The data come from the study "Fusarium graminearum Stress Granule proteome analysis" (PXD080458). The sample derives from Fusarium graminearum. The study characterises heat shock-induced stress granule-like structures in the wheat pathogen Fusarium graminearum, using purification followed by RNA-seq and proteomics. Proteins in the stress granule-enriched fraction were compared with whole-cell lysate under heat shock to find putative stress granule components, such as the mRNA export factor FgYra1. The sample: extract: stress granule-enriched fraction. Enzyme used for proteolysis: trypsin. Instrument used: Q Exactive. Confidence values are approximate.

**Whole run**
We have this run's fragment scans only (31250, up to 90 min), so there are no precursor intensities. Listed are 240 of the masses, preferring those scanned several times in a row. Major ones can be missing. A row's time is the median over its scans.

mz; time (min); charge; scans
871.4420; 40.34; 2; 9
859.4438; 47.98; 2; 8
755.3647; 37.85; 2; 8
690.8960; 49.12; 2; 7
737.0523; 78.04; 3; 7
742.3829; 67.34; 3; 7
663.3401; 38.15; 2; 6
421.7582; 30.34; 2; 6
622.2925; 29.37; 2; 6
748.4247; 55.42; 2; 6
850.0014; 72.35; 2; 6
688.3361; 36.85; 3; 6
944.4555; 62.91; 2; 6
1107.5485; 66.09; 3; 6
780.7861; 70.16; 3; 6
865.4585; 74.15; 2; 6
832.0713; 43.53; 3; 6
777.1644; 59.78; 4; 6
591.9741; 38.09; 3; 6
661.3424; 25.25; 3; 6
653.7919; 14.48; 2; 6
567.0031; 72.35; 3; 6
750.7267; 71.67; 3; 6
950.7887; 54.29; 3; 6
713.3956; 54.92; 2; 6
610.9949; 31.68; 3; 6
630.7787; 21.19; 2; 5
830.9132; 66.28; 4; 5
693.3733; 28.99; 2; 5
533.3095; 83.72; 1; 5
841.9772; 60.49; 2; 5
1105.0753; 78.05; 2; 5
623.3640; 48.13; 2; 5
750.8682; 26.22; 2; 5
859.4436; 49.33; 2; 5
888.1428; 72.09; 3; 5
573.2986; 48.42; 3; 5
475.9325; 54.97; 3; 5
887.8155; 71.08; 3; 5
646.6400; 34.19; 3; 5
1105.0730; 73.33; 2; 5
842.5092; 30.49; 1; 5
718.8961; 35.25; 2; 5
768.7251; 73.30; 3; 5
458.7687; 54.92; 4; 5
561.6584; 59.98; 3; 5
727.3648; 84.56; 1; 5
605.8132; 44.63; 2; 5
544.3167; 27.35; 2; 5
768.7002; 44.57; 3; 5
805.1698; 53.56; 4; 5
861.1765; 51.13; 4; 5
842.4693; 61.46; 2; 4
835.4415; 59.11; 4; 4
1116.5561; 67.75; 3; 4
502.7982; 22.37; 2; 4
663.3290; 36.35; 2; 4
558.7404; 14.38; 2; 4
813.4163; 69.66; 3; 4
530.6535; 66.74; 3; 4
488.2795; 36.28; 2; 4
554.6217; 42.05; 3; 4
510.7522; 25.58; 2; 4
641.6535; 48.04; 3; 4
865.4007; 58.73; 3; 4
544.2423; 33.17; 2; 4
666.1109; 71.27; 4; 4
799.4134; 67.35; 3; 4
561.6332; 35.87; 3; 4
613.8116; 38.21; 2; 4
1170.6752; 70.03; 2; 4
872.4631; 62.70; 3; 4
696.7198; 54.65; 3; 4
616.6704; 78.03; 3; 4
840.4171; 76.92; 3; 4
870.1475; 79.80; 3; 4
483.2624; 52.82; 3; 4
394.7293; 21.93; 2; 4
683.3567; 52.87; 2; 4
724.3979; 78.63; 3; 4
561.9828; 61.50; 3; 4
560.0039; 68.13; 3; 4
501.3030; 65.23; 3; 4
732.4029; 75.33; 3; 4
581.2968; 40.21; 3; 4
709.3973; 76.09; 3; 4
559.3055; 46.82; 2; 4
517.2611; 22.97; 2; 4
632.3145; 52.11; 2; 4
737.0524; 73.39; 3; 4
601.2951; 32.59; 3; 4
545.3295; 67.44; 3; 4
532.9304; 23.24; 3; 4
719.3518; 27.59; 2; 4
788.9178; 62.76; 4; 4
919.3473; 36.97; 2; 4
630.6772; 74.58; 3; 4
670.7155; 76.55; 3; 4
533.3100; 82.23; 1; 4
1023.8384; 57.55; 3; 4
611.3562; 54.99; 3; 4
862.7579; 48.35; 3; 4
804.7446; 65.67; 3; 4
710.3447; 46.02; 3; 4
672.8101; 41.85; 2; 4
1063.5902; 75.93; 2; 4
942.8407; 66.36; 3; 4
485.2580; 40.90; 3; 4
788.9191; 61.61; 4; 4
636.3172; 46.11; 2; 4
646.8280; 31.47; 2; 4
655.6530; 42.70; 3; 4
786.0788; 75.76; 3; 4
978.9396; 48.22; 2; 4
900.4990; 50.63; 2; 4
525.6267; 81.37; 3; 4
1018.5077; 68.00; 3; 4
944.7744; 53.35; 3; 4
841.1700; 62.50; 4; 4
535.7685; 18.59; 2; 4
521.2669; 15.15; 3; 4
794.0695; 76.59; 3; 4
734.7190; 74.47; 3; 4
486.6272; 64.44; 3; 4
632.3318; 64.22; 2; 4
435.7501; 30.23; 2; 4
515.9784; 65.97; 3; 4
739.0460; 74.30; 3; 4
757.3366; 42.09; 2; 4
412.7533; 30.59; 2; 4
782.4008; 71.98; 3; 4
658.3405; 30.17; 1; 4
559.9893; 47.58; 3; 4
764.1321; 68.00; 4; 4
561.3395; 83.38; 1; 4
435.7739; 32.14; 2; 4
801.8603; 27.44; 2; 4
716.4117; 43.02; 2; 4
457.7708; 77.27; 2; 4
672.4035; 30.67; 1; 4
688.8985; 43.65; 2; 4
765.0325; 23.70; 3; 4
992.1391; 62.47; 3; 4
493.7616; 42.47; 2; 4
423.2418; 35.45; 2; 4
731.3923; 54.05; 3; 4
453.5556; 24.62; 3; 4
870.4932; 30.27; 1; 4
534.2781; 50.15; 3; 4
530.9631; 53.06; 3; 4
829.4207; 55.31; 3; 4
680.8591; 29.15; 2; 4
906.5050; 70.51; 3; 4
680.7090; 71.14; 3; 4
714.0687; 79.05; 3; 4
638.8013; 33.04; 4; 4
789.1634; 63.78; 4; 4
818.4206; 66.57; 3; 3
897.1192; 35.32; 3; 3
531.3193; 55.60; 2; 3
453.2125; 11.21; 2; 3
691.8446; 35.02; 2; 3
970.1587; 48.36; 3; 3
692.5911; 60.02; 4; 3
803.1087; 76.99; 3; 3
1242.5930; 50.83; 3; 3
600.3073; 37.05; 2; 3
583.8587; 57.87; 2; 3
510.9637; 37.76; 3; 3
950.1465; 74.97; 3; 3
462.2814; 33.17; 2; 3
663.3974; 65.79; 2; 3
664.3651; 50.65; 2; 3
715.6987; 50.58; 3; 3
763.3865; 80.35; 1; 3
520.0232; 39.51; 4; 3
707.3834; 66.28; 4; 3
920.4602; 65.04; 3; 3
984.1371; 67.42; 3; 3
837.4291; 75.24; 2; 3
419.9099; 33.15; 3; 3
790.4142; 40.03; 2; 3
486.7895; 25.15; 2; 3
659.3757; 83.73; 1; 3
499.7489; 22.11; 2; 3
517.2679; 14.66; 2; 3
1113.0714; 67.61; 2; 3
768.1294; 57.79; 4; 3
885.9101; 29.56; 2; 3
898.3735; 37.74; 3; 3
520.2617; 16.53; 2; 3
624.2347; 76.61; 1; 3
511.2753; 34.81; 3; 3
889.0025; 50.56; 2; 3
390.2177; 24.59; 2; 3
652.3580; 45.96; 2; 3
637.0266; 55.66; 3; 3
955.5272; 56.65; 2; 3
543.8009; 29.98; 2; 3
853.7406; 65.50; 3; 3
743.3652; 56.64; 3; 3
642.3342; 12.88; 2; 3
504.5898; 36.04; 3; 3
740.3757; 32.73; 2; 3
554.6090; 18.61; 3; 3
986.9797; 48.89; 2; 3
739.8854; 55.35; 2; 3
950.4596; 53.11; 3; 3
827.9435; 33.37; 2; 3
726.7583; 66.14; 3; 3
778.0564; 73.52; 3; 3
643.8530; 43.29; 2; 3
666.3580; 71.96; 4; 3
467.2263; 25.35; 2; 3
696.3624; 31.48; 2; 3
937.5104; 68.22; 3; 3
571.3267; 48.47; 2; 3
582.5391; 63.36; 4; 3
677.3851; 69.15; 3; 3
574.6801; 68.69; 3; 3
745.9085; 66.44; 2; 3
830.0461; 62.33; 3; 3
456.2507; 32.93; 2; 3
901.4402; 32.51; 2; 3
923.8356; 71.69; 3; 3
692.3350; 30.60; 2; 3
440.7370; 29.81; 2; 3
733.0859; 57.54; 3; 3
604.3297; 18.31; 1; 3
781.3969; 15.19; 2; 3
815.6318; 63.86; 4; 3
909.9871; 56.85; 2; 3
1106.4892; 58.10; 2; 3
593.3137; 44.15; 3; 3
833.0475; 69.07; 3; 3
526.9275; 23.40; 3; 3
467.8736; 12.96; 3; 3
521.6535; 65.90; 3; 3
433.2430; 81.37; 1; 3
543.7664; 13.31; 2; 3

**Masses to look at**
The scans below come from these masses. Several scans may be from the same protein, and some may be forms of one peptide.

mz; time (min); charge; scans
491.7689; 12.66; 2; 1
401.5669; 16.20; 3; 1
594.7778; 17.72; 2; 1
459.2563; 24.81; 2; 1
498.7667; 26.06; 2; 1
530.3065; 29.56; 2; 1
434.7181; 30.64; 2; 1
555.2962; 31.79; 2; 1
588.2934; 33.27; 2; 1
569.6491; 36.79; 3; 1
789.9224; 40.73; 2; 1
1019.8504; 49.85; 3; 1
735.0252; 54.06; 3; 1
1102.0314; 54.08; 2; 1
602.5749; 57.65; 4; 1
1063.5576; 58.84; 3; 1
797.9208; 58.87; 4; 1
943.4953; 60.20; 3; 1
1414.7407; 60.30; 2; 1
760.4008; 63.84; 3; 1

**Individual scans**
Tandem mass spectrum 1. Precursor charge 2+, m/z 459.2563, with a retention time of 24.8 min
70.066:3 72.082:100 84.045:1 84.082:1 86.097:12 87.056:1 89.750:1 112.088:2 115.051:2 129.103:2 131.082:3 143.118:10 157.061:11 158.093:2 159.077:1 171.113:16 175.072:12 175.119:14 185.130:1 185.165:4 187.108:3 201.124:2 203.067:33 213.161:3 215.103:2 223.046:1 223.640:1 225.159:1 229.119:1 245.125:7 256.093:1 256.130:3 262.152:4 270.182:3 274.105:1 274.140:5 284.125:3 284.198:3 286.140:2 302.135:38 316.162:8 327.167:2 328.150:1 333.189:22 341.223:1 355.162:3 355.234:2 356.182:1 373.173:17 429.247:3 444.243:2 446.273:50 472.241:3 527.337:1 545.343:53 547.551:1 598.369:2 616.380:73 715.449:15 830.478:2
Fragment ions:
mz,ion
72.082,Imm-V
86.097,Imm-L/I
112.088,Imm-R-NH3
131.082,int. AS-CO
143.118,int. VA-CO
158.093,y_1-NH3
159.077,int. AS
171.113,int. VA
175.072,a_2
175.119,y_1
185.130,int. IA
185.165,int. VI-CO
187.108,int. DV-CO
203.067,b_2
213.161,int. VI
215.103,int. DV
223.640,y_4++
245.125,y_2-NH3
262.152,y_2
270.182,int. VAV
274.140,a_3
284.125,b_3-H2O
284.198,int. AVI
286.140,int. DVA
302.135,b_3
316.162,y_3-NH3
333.189,y_3
355.162,b_4-H2O
355.234,int. AVIA
373.173,b_4
429.247,y_4-NH3
444.243,a_5
446.273,y_4
472.241,b_5
527.337,y_5-H2O
545.343,y_5
598.369,y_6-H2O
616.380,y_6
715.449,y_7
830.478,y_8
Candidates, best first: {"SDVAVIASR": 0.99}
From: Ribosome-associated complex subunit SSZ1 (FUG_LOCUS55239, A0A2H3FXT0, Gibberella zeae)

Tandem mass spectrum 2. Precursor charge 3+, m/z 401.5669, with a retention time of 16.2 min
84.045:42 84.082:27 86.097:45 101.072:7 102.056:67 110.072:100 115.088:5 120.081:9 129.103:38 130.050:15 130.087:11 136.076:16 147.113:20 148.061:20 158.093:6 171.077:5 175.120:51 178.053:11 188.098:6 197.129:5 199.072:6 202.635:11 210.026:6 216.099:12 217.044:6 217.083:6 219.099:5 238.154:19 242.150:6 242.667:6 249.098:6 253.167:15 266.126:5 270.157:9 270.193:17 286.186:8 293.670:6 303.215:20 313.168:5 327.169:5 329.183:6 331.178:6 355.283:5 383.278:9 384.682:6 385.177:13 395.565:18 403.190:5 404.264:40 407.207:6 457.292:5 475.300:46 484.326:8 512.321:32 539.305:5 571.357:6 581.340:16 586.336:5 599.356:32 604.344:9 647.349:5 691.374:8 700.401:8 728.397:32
Fragment ions:
mz,ion
84.045,Imm-E-H2O
84.082,Imm-K-NH3
86.097,Imm-L/I
102.056,Imm-E
158.093,y_1-NH3
175.120,y_1
199.072,int. ES-H2O
202.635,y_3++
217.083,int. ES
238.154,y_4++
253.167,b_2-NH3
270.193,b_2
286.186,y_2-NH3
293.670,y_5-H2O++
303.215,y_2
355.283,a_3
383.278,b_3
395.565,parent-H2O+++
404.264,y_3
457.292,y_4-H2O
475.300,y_4
484.326,a_4
512.321,b_4
571.357,a_5
581.340,b_5-H2O
586.336,y_5-H2O
599.356,b_5
604.344,y_5
691.374,y_6
700.401,a_6
728.397,b_6
Candidates, best first: {"LRLESEATKR": 0.99}
From: Ribosome-associated complex subunit SSZ1 (FUG_LOCUS55239, A0A2H3FXT0, Gibberella zeae)

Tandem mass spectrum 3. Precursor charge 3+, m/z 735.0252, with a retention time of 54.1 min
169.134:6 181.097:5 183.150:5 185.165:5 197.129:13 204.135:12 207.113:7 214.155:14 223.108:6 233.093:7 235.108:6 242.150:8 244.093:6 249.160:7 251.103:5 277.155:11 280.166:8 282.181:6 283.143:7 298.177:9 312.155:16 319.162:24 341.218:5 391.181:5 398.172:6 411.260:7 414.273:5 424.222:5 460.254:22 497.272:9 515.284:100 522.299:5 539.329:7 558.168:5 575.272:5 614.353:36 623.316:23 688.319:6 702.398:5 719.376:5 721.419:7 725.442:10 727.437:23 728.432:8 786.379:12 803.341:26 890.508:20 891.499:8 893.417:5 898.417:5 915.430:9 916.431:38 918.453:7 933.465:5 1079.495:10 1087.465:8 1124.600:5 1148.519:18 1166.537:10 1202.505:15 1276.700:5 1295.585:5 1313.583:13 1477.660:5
Fragment ions:
mz,ion
214.155,a_2
242.150,b_2
312.155,y_6++
460.254,y_5
522.299,b_5-NH3
539.329,b_5
623.316,y_6
721.419,b_7-H2O
786.379,y_7
915.430,y_8
1087.465,y_10
1202.505,y_11
Candidates, best first: {"QIPTVLSYVDGDEYYGGQAK": 0.90}
From: Ribosome-associated complex subunit SSZ1 (FUG_LOCUS55239, A0A2H3FXT0, Gibberella zeae)
Probable co-eluting peptide: KVEESDDIYSFYLVPVDGK [z=3] - y_2 204.135, y_3 319.162, y_5 515.284, y_6 614.353, b_6 688.319, y_7 727.437, b_7 803.341, b_8 916.431, b_9 1079.495, y_10 1124.600

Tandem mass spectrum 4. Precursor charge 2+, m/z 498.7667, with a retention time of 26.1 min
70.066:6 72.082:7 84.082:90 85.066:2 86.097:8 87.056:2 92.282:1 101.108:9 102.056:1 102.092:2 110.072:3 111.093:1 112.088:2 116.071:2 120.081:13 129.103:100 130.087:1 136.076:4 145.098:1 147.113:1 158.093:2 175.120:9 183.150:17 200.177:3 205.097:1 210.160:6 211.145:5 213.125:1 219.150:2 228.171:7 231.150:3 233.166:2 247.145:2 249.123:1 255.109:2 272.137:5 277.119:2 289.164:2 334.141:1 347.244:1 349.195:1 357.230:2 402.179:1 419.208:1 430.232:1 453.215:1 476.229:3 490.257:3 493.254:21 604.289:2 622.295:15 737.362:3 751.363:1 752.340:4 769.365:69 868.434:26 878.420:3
Fragment ions:
mz,ion
72.082,Imm-V
84.082,Imm-K-NH3
87.056,Imm-N
101.108,a_1
102.056,Imm-E
112.088,Imm-R-NH3
120.081,Imm-F
158.093,y_1-NH3
175.120,y_1
200.177,a_2
205.097,int. GF
210.160,b_2-H2O
211.145,b_2-NH3
219.150,int. VF-CO
228.171,b_2
247.145,int. VF
249.123,int. FE-CO
272.137,y_2-NH3
277.119,int. FE
289.164,y_2
334.141,int. FEG
347.244,a_3
357.230,b_3-H2O
419.208,y_3-NH3
476.229,y_4-NH3
490.257,parent-NH3++
493.254,y_4
604.289,y_5-H2O
622.295,y_5
752.340,y_6-NH3
769.365,y_6
868.434,y_7
Candidates, best first: {"KVFEGFNR": 0.99}
From: Ribosome-associated complex subunit SSZ1 (FUG_LOCUS55239, A0A2H3FXT0, Gibberella zeae)

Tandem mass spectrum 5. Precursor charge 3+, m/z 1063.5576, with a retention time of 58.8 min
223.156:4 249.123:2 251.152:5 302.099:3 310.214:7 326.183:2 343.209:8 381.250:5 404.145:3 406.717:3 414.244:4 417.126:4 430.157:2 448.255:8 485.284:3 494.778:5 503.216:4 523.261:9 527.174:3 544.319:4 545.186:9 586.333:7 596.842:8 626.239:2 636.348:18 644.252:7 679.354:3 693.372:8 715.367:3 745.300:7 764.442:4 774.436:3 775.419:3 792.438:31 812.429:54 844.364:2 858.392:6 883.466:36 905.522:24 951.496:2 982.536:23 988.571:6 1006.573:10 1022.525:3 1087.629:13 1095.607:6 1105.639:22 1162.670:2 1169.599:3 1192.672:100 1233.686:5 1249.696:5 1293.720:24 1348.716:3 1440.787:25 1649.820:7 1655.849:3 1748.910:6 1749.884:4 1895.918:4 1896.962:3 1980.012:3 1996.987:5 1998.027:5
Fragment ions:
mz,ion
223.156,a_2
249.123,int. FT
251.152,b_2
302.099,int. DGE
310.214,int. PIV
326.183,y_3-NH3
343.209,y_3
381.250,int. PIVA
406.717,y_8++
414.244,y_4
417.126,int. DGED
485.284,y_5
494.778,b_10-H2O++
523.261,b_5
544.319,b_11-H2O++
586.333,y_6
596.842,y_12++
636.348,b_6
693.372,b_7
715.367,y_7
764.442,a_8
774.436,b_8-H2O
775.419,b_8-NH3
792.438,b_8
812.429,y_8
883.466,y_9
905.522,b_9
982.536,y_10
988.571,b_10-H2O
1006.573,b_10
1087.629,b_11-H2O
1095.607,y_11
1105.639,b_11
1162.670,b_12
1192.672,y_12
1233.686,b_13
1293.720,y_13
1348.716,b_14
1440.787,y_14
1649.820,b_17
1748.910,b_18
1996.987,b_20
Candidates, best first: {"HISNAIGVITVGADGEDVFTPIVAPETAAPAR": 0.99}
From: Ribosome-associated complex subunit SSZ1 (FUG_LOCUS55239, A0A2H3FXT0, Gibberella zeae)

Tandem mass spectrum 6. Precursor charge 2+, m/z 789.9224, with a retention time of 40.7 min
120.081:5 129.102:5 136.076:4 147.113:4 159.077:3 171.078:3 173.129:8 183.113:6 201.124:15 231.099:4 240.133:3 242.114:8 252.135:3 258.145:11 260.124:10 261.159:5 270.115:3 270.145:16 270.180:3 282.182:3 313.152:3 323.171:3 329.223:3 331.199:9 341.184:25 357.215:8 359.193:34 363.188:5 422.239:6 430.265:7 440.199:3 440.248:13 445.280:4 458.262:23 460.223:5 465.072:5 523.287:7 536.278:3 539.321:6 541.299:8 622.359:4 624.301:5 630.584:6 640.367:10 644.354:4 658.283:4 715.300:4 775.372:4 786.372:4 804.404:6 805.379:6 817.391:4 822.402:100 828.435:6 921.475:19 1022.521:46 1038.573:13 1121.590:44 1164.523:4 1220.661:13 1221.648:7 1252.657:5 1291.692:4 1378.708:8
Fragment ions:
mz,ion
120.081,Imm-F
129.102,y_1-H2O
147.113,y_1
159.077,int. SA
173.129,a_2
183.113,b_2-H2O
201.124,b_2
242.114,int. TSA-H2O
258.145,y_2-H2O
260.124,int. TSA
270.145,b_3-H2O
270.180,int. AVV
313.152,int. PTN
331.199,a_4
341.184,b_4-H2O
357.215,int. SAVV
359.193,b_4
363.188,y_3
430.265,a_5
440.248,b_5-H2O
458.262,b_5
460.223,int. PTNF
539.321,b_6-H2O
624.301,y_5
640.367,b_7-H2O
805.379,y_7-NH3
822.402,y_7
921.475,y_8
1022.521,y_9
1121.590,y_10
1220.661,y_11
1291.692,y_12
Candidates, best first: {"VTSAVVTVPTNFSEK": 0.99}
From: Ribosome-associated complex subunit SSZ1 (FUG_LOCUS55239, A0A2H3FXT0, Gibberella zeae)

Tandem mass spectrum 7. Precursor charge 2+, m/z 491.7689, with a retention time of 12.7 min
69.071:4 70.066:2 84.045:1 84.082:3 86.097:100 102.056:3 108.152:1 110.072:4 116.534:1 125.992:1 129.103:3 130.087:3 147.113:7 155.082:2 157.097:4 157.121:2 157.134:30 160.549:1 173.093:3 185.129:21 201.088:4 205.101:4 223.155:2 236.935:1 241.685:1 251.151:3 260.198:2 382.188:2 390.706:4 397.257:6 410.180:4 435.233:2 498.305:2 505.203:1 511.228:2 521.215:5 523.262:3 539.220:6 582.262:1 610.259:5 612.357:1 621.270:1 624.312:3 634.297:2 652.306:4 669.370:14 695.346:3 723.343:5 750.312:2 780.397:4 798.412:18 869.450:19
Fragment ions:
mz,ion
84.045,Imm-E-H2O
84.082,Imm-K-NH3
86.097,Imm-L/I
102.056,Imm-E
110.072,Imm-H
129.103,y_1-H2O
130.087,y_1-NH3
147.113,y_1
157.134,a_2
173.093,int. AE-CO
185.129,b_2
201.088,int. AE
223.155,int. HI-CO
251.151,int. HI
260.198,y_2
390.706,y_7-H2O++
397.257,y_3
410.180,int. GNTH
435.233,y_8++
498.305,y_4
669.370,y_6
695.346,a_7
723.343,b_7
780.397,y_7-H2O
798.412,y_7
869.450,y_8
Candidates, best first: {"IAEGNTHIK": 0.99}
From: Ribosome-associated complex subunit SSZ1 (FUG_LOCUS55239, A0A2H3FXT0, Gibberella zeae)

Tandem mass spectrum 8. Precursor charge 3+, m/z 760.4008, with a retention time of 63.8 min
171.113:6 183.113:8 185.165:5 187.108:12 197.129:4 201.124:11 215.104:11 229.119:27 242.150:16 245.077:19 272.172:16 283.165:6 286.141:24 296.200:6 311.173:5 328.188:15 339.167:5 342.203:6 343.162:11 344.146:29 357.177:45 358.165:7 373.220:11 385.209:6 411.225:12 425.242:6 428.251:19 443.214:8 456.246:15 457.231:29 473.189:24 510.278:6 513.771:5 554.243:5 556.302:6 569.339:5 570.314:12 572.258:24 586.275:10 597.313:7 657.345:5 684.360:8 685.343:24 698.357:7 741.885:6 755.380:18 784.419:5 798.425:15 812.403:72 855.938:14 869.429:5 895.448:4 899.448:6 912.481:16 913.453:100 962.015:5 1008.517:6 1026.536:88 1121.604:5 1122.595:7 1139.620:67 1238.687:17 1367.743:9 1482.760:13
Fragment ions:
mz,ion
171.113,int. GL
187.108,int. DV-CO
201.124,int. LD-CO
215.104,int. DV
229.119,int. LD
242.150,b_3
245.077,int. DE
272.172,y_2
286.141,int. GLD
328.188,int. LDV
339.167,b_4-H2O
342.203,int. LDI
344.146,int. DID
357.177,b_4
358.165,int. IDE
373.220,y_3
385.209,int. GLDV
428.251,a_5
443.214,int. DVLD
456.246,b_5
457.231,y_9++
473.189,int. DIDE
510.278,y_4
513.771,y_10++
570.314,y_11++
597.313,y_5
684.360,b_7
698.357,y_6
741.885,y_14++
755.380,y_7
798.425,y_15++
812.403,y_8
855.938,y_16++
895.448,y_9-H2O
913.453,y_9
962.015,y_18++
1008.517,y_10-H2O
1026.536,y_10
1121.604,y_11-H2O
1122.595,y_11-NH3
1139.620,y_11
1238.687,y_12
1367.743,y_13
1482.760,y_14
Candidates, best first: {"AGLDVLDIDEVILTGGTSHTPR": 0.99}
From: Ribosome-associated complex subunit SSZ1 (FUG_LOCUS55239, A0A2H3FXT0, Gibberella zeae)

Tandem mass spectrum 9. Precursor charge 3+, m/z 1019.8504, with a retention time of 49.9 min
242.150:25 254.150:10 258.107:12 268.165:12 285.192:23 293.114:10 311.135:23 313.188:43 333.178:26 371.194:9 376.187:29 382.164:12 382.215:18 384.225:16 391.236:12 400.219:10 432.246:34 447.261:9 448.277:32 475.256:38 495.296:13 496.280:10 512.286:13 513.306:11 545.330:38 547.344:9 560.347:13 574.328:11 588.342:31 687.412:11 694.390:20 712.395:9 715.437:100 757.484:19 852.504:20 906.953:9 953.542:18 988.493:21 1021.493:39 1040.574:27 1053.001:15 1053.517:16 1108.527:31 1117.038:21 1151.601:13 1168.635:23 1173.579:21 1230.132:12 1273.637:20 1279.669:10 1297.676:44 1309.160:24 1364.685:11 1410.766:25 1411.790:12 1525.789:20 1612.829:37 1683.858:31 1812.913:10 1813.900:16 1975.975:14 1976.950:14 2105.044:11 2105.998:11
Fragment ions:
mz,ion
242.150,int. LQ
258.107,int. QE
268.165,int. PAV
285.192,a_4
293.114,int. EY
313.188,b_4
371.194,int. IQE
384.225,int. AALQ
400.219,int. LQAS
448.277,y_4
512.286,b_6
547.344,y_5
694.390,b_8-H2O
712.395,b_8
715.437,y_7
852.504,y_8
906.953,y_17++
953.542,b_10
988.493,y_18++
1040.574,y_10
1053.001,y_19++
1108.527,y_20-NH3++
1117.038,y_20++
1151.601,y_11-NH3
1168.635,y_11
1173.579,y_21++
1230.132,y_22++
1273.637,y_23++
1279.669,y_12-H2O
1297.676,y_12
1309.160,y_24++
1364.685,y_25-NH3++
1410.766,y_13
1525.789,y_14
1612.829,y_15
1683.858,y_16
1812.913,y_17
1975.975,y_18
Candidates, best first: {"GAALQASLIQEYEASDIEQSTHPAVTTVK": 0.98}
From: Ribosome-associated complex subunit SSZ1 (FUG_LOCUS55239, A0A2H3FXT0, Gibberella zeae)

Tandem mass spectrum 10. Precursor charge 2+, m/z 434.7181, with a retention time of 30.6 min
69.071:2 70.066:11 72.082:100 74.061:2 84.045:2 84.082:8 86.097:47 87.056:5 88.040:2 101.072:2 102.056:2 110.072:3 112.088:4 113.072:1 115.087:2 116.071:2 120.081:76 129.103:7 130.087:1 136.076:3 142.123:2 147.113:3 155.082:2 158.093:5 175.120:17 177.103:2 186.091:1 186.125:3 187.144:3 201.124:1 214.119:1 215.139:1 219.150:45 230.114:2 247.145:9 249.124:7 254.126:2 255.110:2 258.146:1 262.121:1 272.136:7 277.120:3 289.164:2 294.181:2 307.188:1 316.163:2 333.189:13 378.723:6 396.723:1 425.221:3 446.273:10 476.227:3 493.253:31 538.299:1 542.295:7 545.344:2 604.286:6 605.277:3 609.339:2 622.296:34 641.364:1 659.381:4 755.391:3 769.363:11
Compared with scan 4, the neutral mass is about 128.10 Da lighter. Shared peaks include scan 4's y_1, y_2, y_4, y_5 and y_6.
Fragment ions:
mz,ion
72.082,Imm-V
84.045,Imm-E-H2O
87.056,Imm-N
102.056,Imm-E
112.088,Imm-R-NH3
120.081,Imm-F
158.093,y_1-NH3
175.120,y_1
219.150,a_2
247.145,b_2
249.124,int. FE-CO
262.121,int. FN
272.136,y_2-NH3
277.120,int. FE
289.164,y_2
476.227,y_4-NH3
493.253,y_4
604.286,y_5-H2O
622.296,y_5
769.363,y_6
Candidates, best first: {"VFEGFNR": 0.99}
From: Ribosome-associated complex subunit SSZ1 (FUG_LOCUS55239, A0A2H3FXT0, Gibberella zeae)

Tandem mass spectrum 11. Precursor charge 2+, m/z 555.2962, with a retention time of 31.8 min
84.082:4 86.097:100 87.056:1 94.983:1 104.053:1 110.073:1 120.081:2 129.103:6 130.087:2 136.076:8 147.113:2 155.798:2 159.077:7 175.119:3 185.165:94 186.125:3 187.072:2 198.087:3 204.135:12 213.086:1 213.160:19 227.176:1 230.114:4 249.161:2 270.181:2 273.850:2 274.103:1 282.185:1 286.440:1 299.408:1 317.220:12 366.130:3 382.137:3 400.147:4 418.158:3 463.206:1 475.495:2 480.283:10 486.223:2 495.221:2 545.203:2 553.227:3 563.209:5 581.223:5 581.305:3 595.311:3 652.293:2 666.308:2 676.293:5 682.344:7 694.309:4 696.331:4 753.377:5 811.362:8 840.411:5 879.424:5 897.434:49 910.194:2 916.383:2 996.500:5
Fragment ions:
mz,ion
84.082,Imm-K-NH3
86.097,Imm-L/I
129.103,y_1-H2O
130.087,y_1-NH3
136.076,Imm-Y
147.113,y_1
159.077,int. SA
185.165,a_2
186.125,y_2-H2O
204.135,y_2
213.160,b_2
270.181,b_3
274.103,int. ASD
317.220,y_3
366.130,int. SDY
480.283,y_4
595.311,y_5
682.344,y_6
753.377,y_7
840.411,y_8
879.424,y_9-H2O
897.434,y_9
996.500,y_10
Candidates, best first: {"LVGSASDYLGK": 0.99}
From: Ribosome-associated complex subunit SSZ1 (FUG_LOCUS55239, A0A2H3FXT0, Gibberella zeae)

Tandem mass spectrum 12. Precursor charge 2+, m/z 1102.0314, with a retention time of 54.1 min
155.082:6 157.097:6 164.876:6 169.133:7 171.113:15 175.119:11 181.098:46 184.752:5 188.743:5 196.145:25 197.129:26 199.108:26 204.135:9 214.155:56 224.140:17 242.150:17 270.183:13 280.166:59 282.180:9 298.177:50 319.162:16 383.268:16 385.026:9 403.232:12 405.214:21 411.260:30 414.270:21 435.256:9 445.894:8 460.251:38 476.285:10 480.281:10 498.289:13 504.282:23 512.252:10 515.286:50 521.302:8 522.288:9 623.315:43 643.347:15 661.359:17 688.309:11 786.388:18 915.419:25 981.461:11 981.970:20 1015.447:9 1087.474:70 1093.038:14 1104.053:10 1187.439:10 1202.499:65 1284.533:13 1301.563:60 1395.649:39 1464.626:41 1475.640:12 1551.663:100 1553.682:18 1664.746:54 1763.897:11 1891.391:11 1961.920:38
Same neutral mass as scan 3, at another charge and at about the same time. The peaks in common include that scan's b_2, y_5, y_6, y_7, y_8, y_10 and y_11.
Fragment ions:
mz,ion
171.113,int. PT-CO
181.098,int. PT-H2O
199.108,int. PT
214.155,a_2
224.140,b_2-H2O
242.150,b_2
280.166,int. PTV-H2O
298.177,int. PTV
403.232,y_4
411.260,int. IPTV
460.251,y_5
498.289,int. PTVLS
521.302,b_5-H2O
522.288,b_5-NH3
623.315,y_6
661.359,int. PTVLSY
786.388,y_7
915.419,y_8
981.461,y_18++
981.970,y_18++ 13C
1087.474,y_10
1093.038,parent-H2O++
1202.499,y_11
1284.533,y_12-NH3
1301.563,y_12
1464.626,y_13
1551.663,y_14
1664.746,y_15
1961.920,y_18
Candidates, best first: {"QIPTVLSYVDGDEYYGGQAK": 0.99}
From: Ribosome-associated complex subunit SSZ1 (FUG_LOCUS55239, A0A2H3FXT0, Gibberella zeae)

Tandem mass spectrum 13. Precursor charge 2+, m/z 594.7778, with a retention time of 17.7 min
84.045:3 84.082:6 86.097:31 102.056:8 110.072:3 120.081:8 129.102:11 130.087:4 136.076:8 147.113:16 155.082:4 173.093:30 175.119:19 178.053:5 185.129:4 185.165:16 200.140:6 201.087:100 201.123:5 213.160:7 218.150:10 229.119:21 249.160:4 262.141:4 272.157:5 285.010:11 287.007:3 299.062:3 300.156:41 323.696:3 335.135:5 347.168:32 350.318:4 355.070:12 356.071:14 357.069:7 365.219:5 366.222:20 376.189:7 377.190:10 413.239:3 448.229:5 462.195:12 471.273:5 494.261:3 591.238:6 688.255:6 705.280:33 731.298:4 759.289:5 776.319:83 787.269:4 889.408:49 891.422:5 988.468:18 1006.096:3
Fragment ions:
mz,ion
84.045,Imm-E-H2O
86.097,Imm-L/I
102.056,Imm-E
173.093,a_2
175.119,y_1
185.129,int. IA
185.165,int. VI-CO
201.087,b_2
201.123,int. EV-CO
213.160,int. VI
229.119,int. EV
300.156,b_3
347.168,y_3
413.239,b_4
462.195,y_4
591.238,y_5
688.255,y_6-NH3
705.280,y_6
759.289,y_7-NH3
776.319,y_7
889.408,y_8
988.468,y_9
Candidates, best first: {"AEVIANEDGDR": 0.99}
From: Ribosome-associated complex subunit SSZ1 (FUG_LOCUS55239, A0A2H3FXT0, Gibberella zeae)

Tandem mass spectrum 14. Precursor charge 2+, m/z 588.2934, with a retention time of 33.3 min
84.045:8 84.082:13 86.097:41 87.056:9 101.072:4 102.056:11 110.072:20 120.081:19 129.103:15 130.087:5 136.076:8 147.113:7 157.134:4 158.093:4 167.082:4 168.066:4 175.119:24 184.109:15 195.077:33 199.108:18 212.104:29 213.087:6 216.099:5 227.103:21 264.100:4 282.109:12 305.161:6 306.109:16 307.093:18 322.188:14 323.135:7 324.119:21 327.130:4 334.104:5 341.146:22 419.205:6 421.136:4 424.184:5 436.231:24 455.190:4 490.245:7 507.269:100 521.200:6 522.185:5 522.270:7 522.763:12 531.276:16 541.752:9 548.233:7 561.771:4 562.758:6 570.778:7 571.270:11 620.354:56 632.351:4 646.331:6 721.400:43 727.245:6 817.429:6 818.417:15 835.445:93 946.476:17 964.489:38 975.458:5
Fragment ions:
mz,ion
84.045,Imm-E-H2O
86.097,Imm-L/I
87.056,a_1
102.056,Imm-E
120.081,Imm-F
158.093,y_1-NH3
175.119,y_1
184.109,a_2
195.077,b_2-NH3
199.108,int. PE-CO
212.104,b_2
216.099,int. NT
227.103,int. PE
305.161,y_2-NH3
322.188,y_2
323.135,b_3-H2O
324.119,b_3-NH3
341.146,b_3
419.205,y_3-NH3
436.231,y_3
455.190,b_4
490.245,y_4-NH3
507.269,y_4
522.270,y_9-H2O++
522.763,y_9-NH3++
531.276,y_9++
620.354,y_5
721.400,y_6
817.429,y_7-H2O
818.417,y_7-NH3
835.445,y_7
946.476,y_8-H2O
964.489,y_8
Candidates, best first: {"NPENTIANFR": 0.99}
From: Ribosome-associated complex subunit SSZ1 (FUG_LOCUS55239, A0A2H3FXT0, Gibberella zeae)

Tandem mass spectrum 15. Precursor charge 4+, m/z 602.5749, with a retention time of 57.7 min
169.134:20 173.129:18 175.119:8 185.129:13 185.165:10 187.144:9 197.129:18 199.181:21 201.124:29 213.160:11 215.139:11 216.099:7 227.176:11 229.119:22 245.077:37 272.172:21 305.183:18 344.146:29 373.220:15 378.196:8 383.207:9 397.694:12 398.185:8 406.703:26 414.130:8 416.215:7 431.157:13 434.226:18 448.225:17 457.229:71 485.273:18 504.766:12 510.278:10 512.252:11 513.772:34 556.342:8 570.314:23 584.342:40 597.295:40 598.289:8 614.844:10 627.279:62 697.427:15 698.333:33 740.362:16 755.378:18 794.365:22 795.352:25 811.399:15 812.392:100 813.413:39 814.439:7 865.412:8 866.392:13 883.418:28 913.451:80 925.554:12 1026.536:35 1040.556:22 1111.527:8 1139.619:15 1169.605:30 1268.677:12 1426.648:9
Against scan 8, this peptide measures about 128.09 Da heavier. Recurring here: scan 8's y_4, y_7, y_9, y_9++, y_10, y_10++, y_11 and y_11++. Shifted by that mass: that scan's b_4 to 485.273 (b_5 here), b_5 to 584.342 (b_6 here).
Fragment ions:
mz,ion
175.119,y_1
185.165,int. VL-CO
187.144,int. LT-CO
197.129,int. LT-H2O
199.181,int. IL-CO
201.124,int. LD-CO
213.160,int. VL
215.139,int. LT
216.099,int. TGG
227.176,int. IL
229.119,int. LD
245.077,int. DE
272.172,y_2
344.146,int. DID
373.220,y_3
378.196,y_7++
406.703,y_8++
448.225,y_9-H2O++
457.229,y_9++
485.273,b_5
504.766,y_10-H2O++
510.278,y_4
513.772,y_10++
570.314,y_11++
584.342,b_6
697.427,b_7
755.378,y_7
913.451,y_9
1026.536,y_10
1040.556,b_10
1139.619,y_11
1169.605,b_11
1268.677,b_12
Candidates, best first: {"KAGLDVLDIDEVILTGGTSHTPR": 0.99}
From: Ribosome-associated complex subunit SSZ1 (FUG_LOCUS55239, A0A2H3FXT0, Gibberella zeae)
Probable co-eluting peptide: LAPVWEDLANTYESAK [z=3] - b_2 185.129, y_3 305.183, y_4 434.226, y_6 698.333, b_7 811.399, y_8 883.418, y_10 1111.527, y_12 1426.648

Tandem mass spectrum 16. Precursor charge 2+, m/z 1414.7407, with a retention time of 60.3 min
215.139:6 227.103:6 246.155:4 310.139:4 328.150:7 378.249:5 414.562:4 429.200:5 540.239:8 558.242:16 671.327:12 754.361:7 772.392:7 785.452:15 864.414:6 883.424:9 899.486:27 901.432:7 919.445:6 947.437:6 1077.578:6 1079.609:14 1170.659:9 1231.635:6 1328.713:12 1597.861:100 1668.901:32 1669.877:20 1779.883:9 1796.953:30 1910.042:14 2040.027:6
Fragment ions:
mz,ion
215.139,b_2
227.103,int. PE
246.155,y_2
310.139,int. PET-H2O
328.150,int. PET
429.200,int. PETT
558.242,int. PETTE
671.327,b_6-H2O
772.392,b_7-H2O
785.452,y_7
899.486,y_8
901.432,b_8-H2O
919.445,b_8
1170.659,y_11
1231.635,b_11
1328.713,y_13
1597.861,y_16
1668.901,y_17
1796.953,y_18
1910.042,y_19
Candidates, best first: {"TIFPETTEIQAPATSASAINPSELLAR": 0.90}
From: Ribosome-associated complex subunit SSZ1 (FUG_LOCUS55239, A0A2H3FXT0, Gibberella zeae)

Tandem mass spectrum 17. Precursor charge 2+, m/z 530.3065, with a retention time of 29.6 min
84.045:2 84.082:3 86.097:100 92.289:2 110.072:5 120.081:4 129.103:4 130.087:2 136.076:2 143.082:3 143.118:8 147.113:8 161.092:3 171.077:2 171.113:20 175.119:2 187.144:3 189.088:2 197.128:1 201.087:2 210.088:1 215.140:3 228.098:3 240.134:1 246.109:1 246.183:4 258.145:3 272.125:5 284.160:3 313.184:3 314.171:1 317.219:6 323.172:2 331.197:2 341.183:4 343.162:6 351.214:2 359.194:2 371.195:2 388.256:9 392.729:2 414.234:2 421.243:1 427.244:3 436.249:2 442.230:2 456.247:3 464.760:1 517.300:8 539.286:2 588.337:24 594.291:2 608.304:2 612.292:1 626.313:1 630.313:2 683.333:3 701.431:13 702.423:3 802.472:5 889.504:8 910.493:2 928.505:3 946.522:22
Fragment ions:
mz,ion
84.045,Imm-E-H2O
84.082,Imm-K-NH3
86.097,Imm-L/I
129.103,y_1-H2O
130.087,y_1-NH3
143.082,int. AA
143.118,a_2
147.113,y_1
161.092,int. ST-CO
171.077,int. ST-H2O
171.113,b_2
187.144,int. TL-CO
189.088,int. ST
197.128,int. TL-H2O
201.087,int. AE
215.140,int. TL
228.098,int. GST-H2O
240.134,b_3-H2O
246.109,int. GST
246.183,y_2
258.145,b_3
272.125,int. AEA
314.171,int. LAE
317.219,y_3
331.197,a_4
341.183,b_4-H2O
343.162,int. AEAA
351.214,y_7++
359.194,b_4
371.195,int. EAAV
388.256,y_4
392.729,y_8-H2O++
436.249,y_9-H2O++
464.760,y_10-H2O++
517.300,y_5
588.337,y_6
802.472,y_8
889.504,y_9
928.505,y_10-H2O
946.522,y_10
Candidates, best first: {"IGSTLAEAAVK": 0.99}
From: Ribosome-associated complex subunit SSZ1 (FUG_LOCUS55239, A0A2H3FXT0, Gibberella zeae)

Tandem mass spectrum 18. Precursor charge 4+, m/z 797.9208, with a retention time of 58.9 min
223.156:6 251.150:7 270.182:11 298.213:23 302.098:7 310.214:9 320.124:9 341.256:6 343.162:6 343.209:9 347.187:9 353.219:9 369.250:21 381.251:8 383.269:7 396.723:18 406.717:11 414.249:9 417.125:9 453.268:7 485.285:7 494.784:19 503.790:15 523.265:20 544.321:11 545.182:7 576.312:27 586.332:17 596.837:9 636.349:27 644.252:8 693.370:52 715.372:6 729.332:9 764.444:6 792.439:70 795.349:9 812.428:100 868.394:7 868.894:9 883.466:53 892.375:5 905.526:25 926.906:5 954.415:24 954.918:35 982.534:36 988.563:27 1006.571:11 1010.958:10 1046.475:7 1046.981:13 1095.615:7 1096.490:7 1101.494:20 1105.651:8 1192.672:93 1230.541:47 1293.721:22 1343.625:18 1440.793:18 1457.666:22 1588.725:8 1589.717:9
The same neutral mass as scan 5, at another charge and at about the same time. The peaks in common include that scan's y_8++, y_9, y_10, y_11, y_12, y_12++, y_13 and y_14.
Fragment ions:
mz,ion
223.156,a_2
251.150,b_2
270.182,int. IGV
302.098,int. DGE
310.214,int. PIV
343.162,int. VGAD
343.209,y_3
347.187,b_7++
381.251,int. PIVA
383.269,int. IGVI
396.723,b_8++
406.717,y_8++
414.249,y_4
417.125,int. DGED
453.268,b_9++
485.285,y_5
494.784,b_10-H2O++
503.790,b_10++
523.265,b_5
544.321,b_11-H2O++
586.332,y_6
596.837,y_12++
636.349,b_6
693.370,b_7
715.372,y_7
764.444,a_8
792.439,b_8
812.428,y_8
883.466,y_9
905.526,b_9
982.534,y_10
988.563,b_10-H2O
1006.571,b_10
1095.615,y_11
1105.651,b_11
1192.672,y_12
1293.721,y_13
1440.793,y_14
Candidates, best first: {"HISNAIGVITVGADGEDVFTPIVAPETAAPAR": 0.99}
From: Ribosome-associated complex subunit SSZ1 (FUG_LOCUS55239, A0A2H3FXT0, Gibberella zeae)

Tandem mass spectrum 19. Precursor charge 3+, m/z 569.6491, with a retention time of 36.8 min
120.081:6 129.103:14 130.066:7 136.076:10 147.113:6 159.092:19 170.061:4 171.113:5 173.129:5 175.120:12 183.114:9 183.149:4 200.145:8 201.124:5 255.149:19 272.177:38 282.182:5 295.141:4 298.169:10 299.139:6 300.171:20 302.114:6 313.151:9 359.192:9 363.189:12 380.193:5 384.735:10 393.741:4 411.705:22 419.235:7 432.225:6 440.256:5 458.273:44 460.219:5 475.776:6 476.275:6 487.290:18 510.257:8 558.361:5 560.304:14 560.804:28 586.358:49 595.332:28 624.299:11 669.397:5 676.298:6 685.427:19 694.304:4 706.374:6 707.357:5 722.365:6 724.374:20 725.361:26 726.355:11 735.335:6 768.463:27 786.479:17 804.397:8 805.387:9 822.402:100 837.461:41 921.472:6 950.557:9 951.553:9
Against scan 6, this peptide measures about 128.10 Da heavier. Recurring here: that scan's y_1, y_3, y_5, y_7 and y_8. Moved by the same mass: that scan's b_4 to 487.290 (b_5 here), b_5 to 586.358 (b_6 here).
Fragment ions:
mz,ion
120.081,Imm-F
129.103,y_1-H2O
147.113,y_1
295.141,int. PTN-H2O
313.151,int. PTN
359.192,int. VTSA
363.189,y_3
384.735,b_8-H2O++
393.741,b_8++
411.705,y_7++
460.219,int. PTNF
487.290,b_5
510.257,y_4
558.361,a_6
586.358,b_6
624.299,y_5
676.298,int. PTNFSE
685.427,b_7
768.463,b_8-H2O
786.479,b_8
804.397,y_7-H2O
822.402,y_7
921.472,y_8
Candidates, best first: {"KVTSAVVTVPTNFSEK": 0.99}
From: Ribosome-associated complex subunit SSZ1 (FUG_LOCUS55239, A0A2H3FXT0, Gibberella zeae)

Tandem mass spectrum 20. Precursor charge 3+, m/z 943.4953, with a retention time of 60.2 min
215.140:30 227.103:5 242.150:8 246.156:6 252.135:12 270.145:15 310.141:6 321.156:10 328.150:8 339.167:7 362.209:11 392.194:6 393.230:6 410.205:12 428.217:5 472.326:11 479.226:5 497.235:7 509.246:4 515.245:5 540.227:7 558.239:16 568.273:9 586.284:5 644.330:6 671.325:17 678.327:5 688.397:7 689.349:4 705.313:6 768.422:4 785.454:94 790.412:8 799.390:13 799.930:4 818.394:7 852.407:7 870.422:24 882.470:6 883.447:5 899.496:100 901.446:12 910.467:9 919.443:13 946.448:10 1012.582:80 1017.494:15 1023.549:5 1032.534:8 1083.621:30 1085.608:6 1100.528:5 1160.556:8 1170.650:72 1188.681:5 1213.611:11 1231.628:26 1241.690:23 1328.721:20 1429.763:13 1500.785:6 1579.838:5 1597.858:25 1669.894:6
The same neutral mass as scan 16, in a different charge state and at about the same time. Recurring here: scan 16's b_8, b_11, y_2, y_7, y_8, y_11, y_13 and y_16.
Fragment ions:
mz,ion
215.140,b_2
227.103,int. PE
242.150,int. IQ
246.156,y_2
252.135,int. PAT-H2O
270.145,int. PAT
310.141,int. PET-H2O
328.150,int. PET
362.209,b_3
393.230,y_7++
428.217,int. PATSA
472.326,y_4
515.245,int. PATSAS
558.239,int. PETTE
671.325,int. PETTEI
688.397,y_6
689.349,b_6
768.422,y_7-NH3
785.454,y_7
882.470,y_8-NH3
899.496,y_8
919.443,b_8
1012.582,y_9
1032.534,b_9
1083.621,y_10
1170.650,y_11
1213.611,b_11-H2O
1231.628,b_11
1241.690,y_12
1328.721,y_13
1429.763,y_14
1579.838,y_16-H2O
1597.858,y_16
Candidates, best first: {"TIFPETTEIQAPATSASAINPSELLAR": 0.99}
From: Ribosome-associated complex subunit SSZ1 (FUG_LOCUS55239, A0A2H3FXT0, Gibberella zeae)

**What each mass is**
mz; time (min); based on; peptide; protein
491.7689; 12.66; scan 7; IAEGNTHIK; Ribosome-associated complex subunit SSZ1 (A0A2H3FXT0)
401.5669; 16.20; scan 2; LRLESEATKR; Ribosome-associated complex subunit SSZ1 (A0A2H3FXT0)
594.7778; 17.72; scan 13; AEVIANEDGDR; Ribosome-associated complex subunit SSZ1 (A0A2H3FXT0)
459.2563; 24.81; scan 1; SDVAVIASR; Ribosome-associated complex subunit SSZ1 (A0A2H3FXT0)
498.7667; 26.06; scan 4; KVFEGFNR; Ribosome-associated complex subunit SSZ1 (A0A2H3FXT0)
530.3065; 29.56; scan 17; IGSTLAEAAVK; Ribosome-associated complex subunit SSZ1 (A0A2H3FXT0)
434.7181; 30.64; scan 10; VFEGFNR; Ribosome-associated complex subunit SSZ1 (A0A2H3FXT0)
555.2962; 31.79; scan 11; LVGSASDYLGK; Ribosome-associated complex subunit SSZ1 (A0A2H3FXT0)
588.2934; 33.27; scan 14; NPENTIANFR; Ribosome-associated complex subunit SSZ1 (A0A2H3FXT0)
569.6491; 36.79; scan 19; KVTSAVVTVPTNFSEK; Ribosome-associated complex subunit SSZ1 (A0A2H3FXT0)
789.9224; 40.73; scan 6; VTSAVVTVPTNFSEK; Ribosome-associated complex subunit SSZ1 (A0A2H3FXT0)
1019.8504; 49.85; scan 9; GAALQASLIQEYEASDIEQSTHPAVTTVK; Ribosome-associated complex subunit SSZ1 (A0A2H3FXT0)
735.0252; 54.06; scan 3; QIPTVLSYVDGDEYYGGQAK; Ribosome-associated complex subunit SSZ1 (A0A2H3FXT0)
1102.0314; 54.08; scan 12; QIPTVLSYVDGDEYYGGQAK; Ribosome-associated complex subunit SSZ1 (A0A2H3FXT0)
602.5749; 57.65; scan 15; KAGLDVLDIDEVILTGGTSHTPR; Ribosome-associated complex subunit SSZ1 (A0A2H3FXT0)
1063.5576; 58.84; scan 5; HISNAIGVITVGADGEDVFTPIVAPETAAPAR; Ribosome-associated complex subunit SSZ1 (A0A2H3FXT0)
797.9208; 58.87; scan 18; HISNAIGVITVGADGEDVFTPIVAPETAAPAR; Ribosome-associated complex subunit SSZ1 (A0A2H3FXT0)
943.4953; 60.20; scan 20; TIFPETTEIQAPATSASAINPSELLAR; Ribosome-associated complex subunit SSZ1 (A0A2H3FXT0)
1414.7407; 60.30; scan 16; TIFPETTEIQAPATSASAINPSELLAR; Ribosome-associated complex subunit SSZ1 (A0A2H3FXT0)
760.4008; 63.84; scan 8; AGLDVLDIDEVILTGGTSHTPR; Ribosome-associated complex subunit SSZ1 (A0A2H3FXT0)

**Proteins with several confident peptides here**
- Scans 1, 2, 3, 4, 5, 6, 7, 8, 9, 10, 11, 12, 13, 14, 15, 16, 17, 18, 19 and 20: 17 peptides of Ribosome-associated complex subunit SSZ1 (FUG_LOCUS55239, A0A2H3FXT0, Gibberella zeae). These scans cover residues 37-67, 73-82, 138-164, 217-225, 275-284, 320-327, 335-357, 364-451, 469-477 and 514-524 of its 561 residues.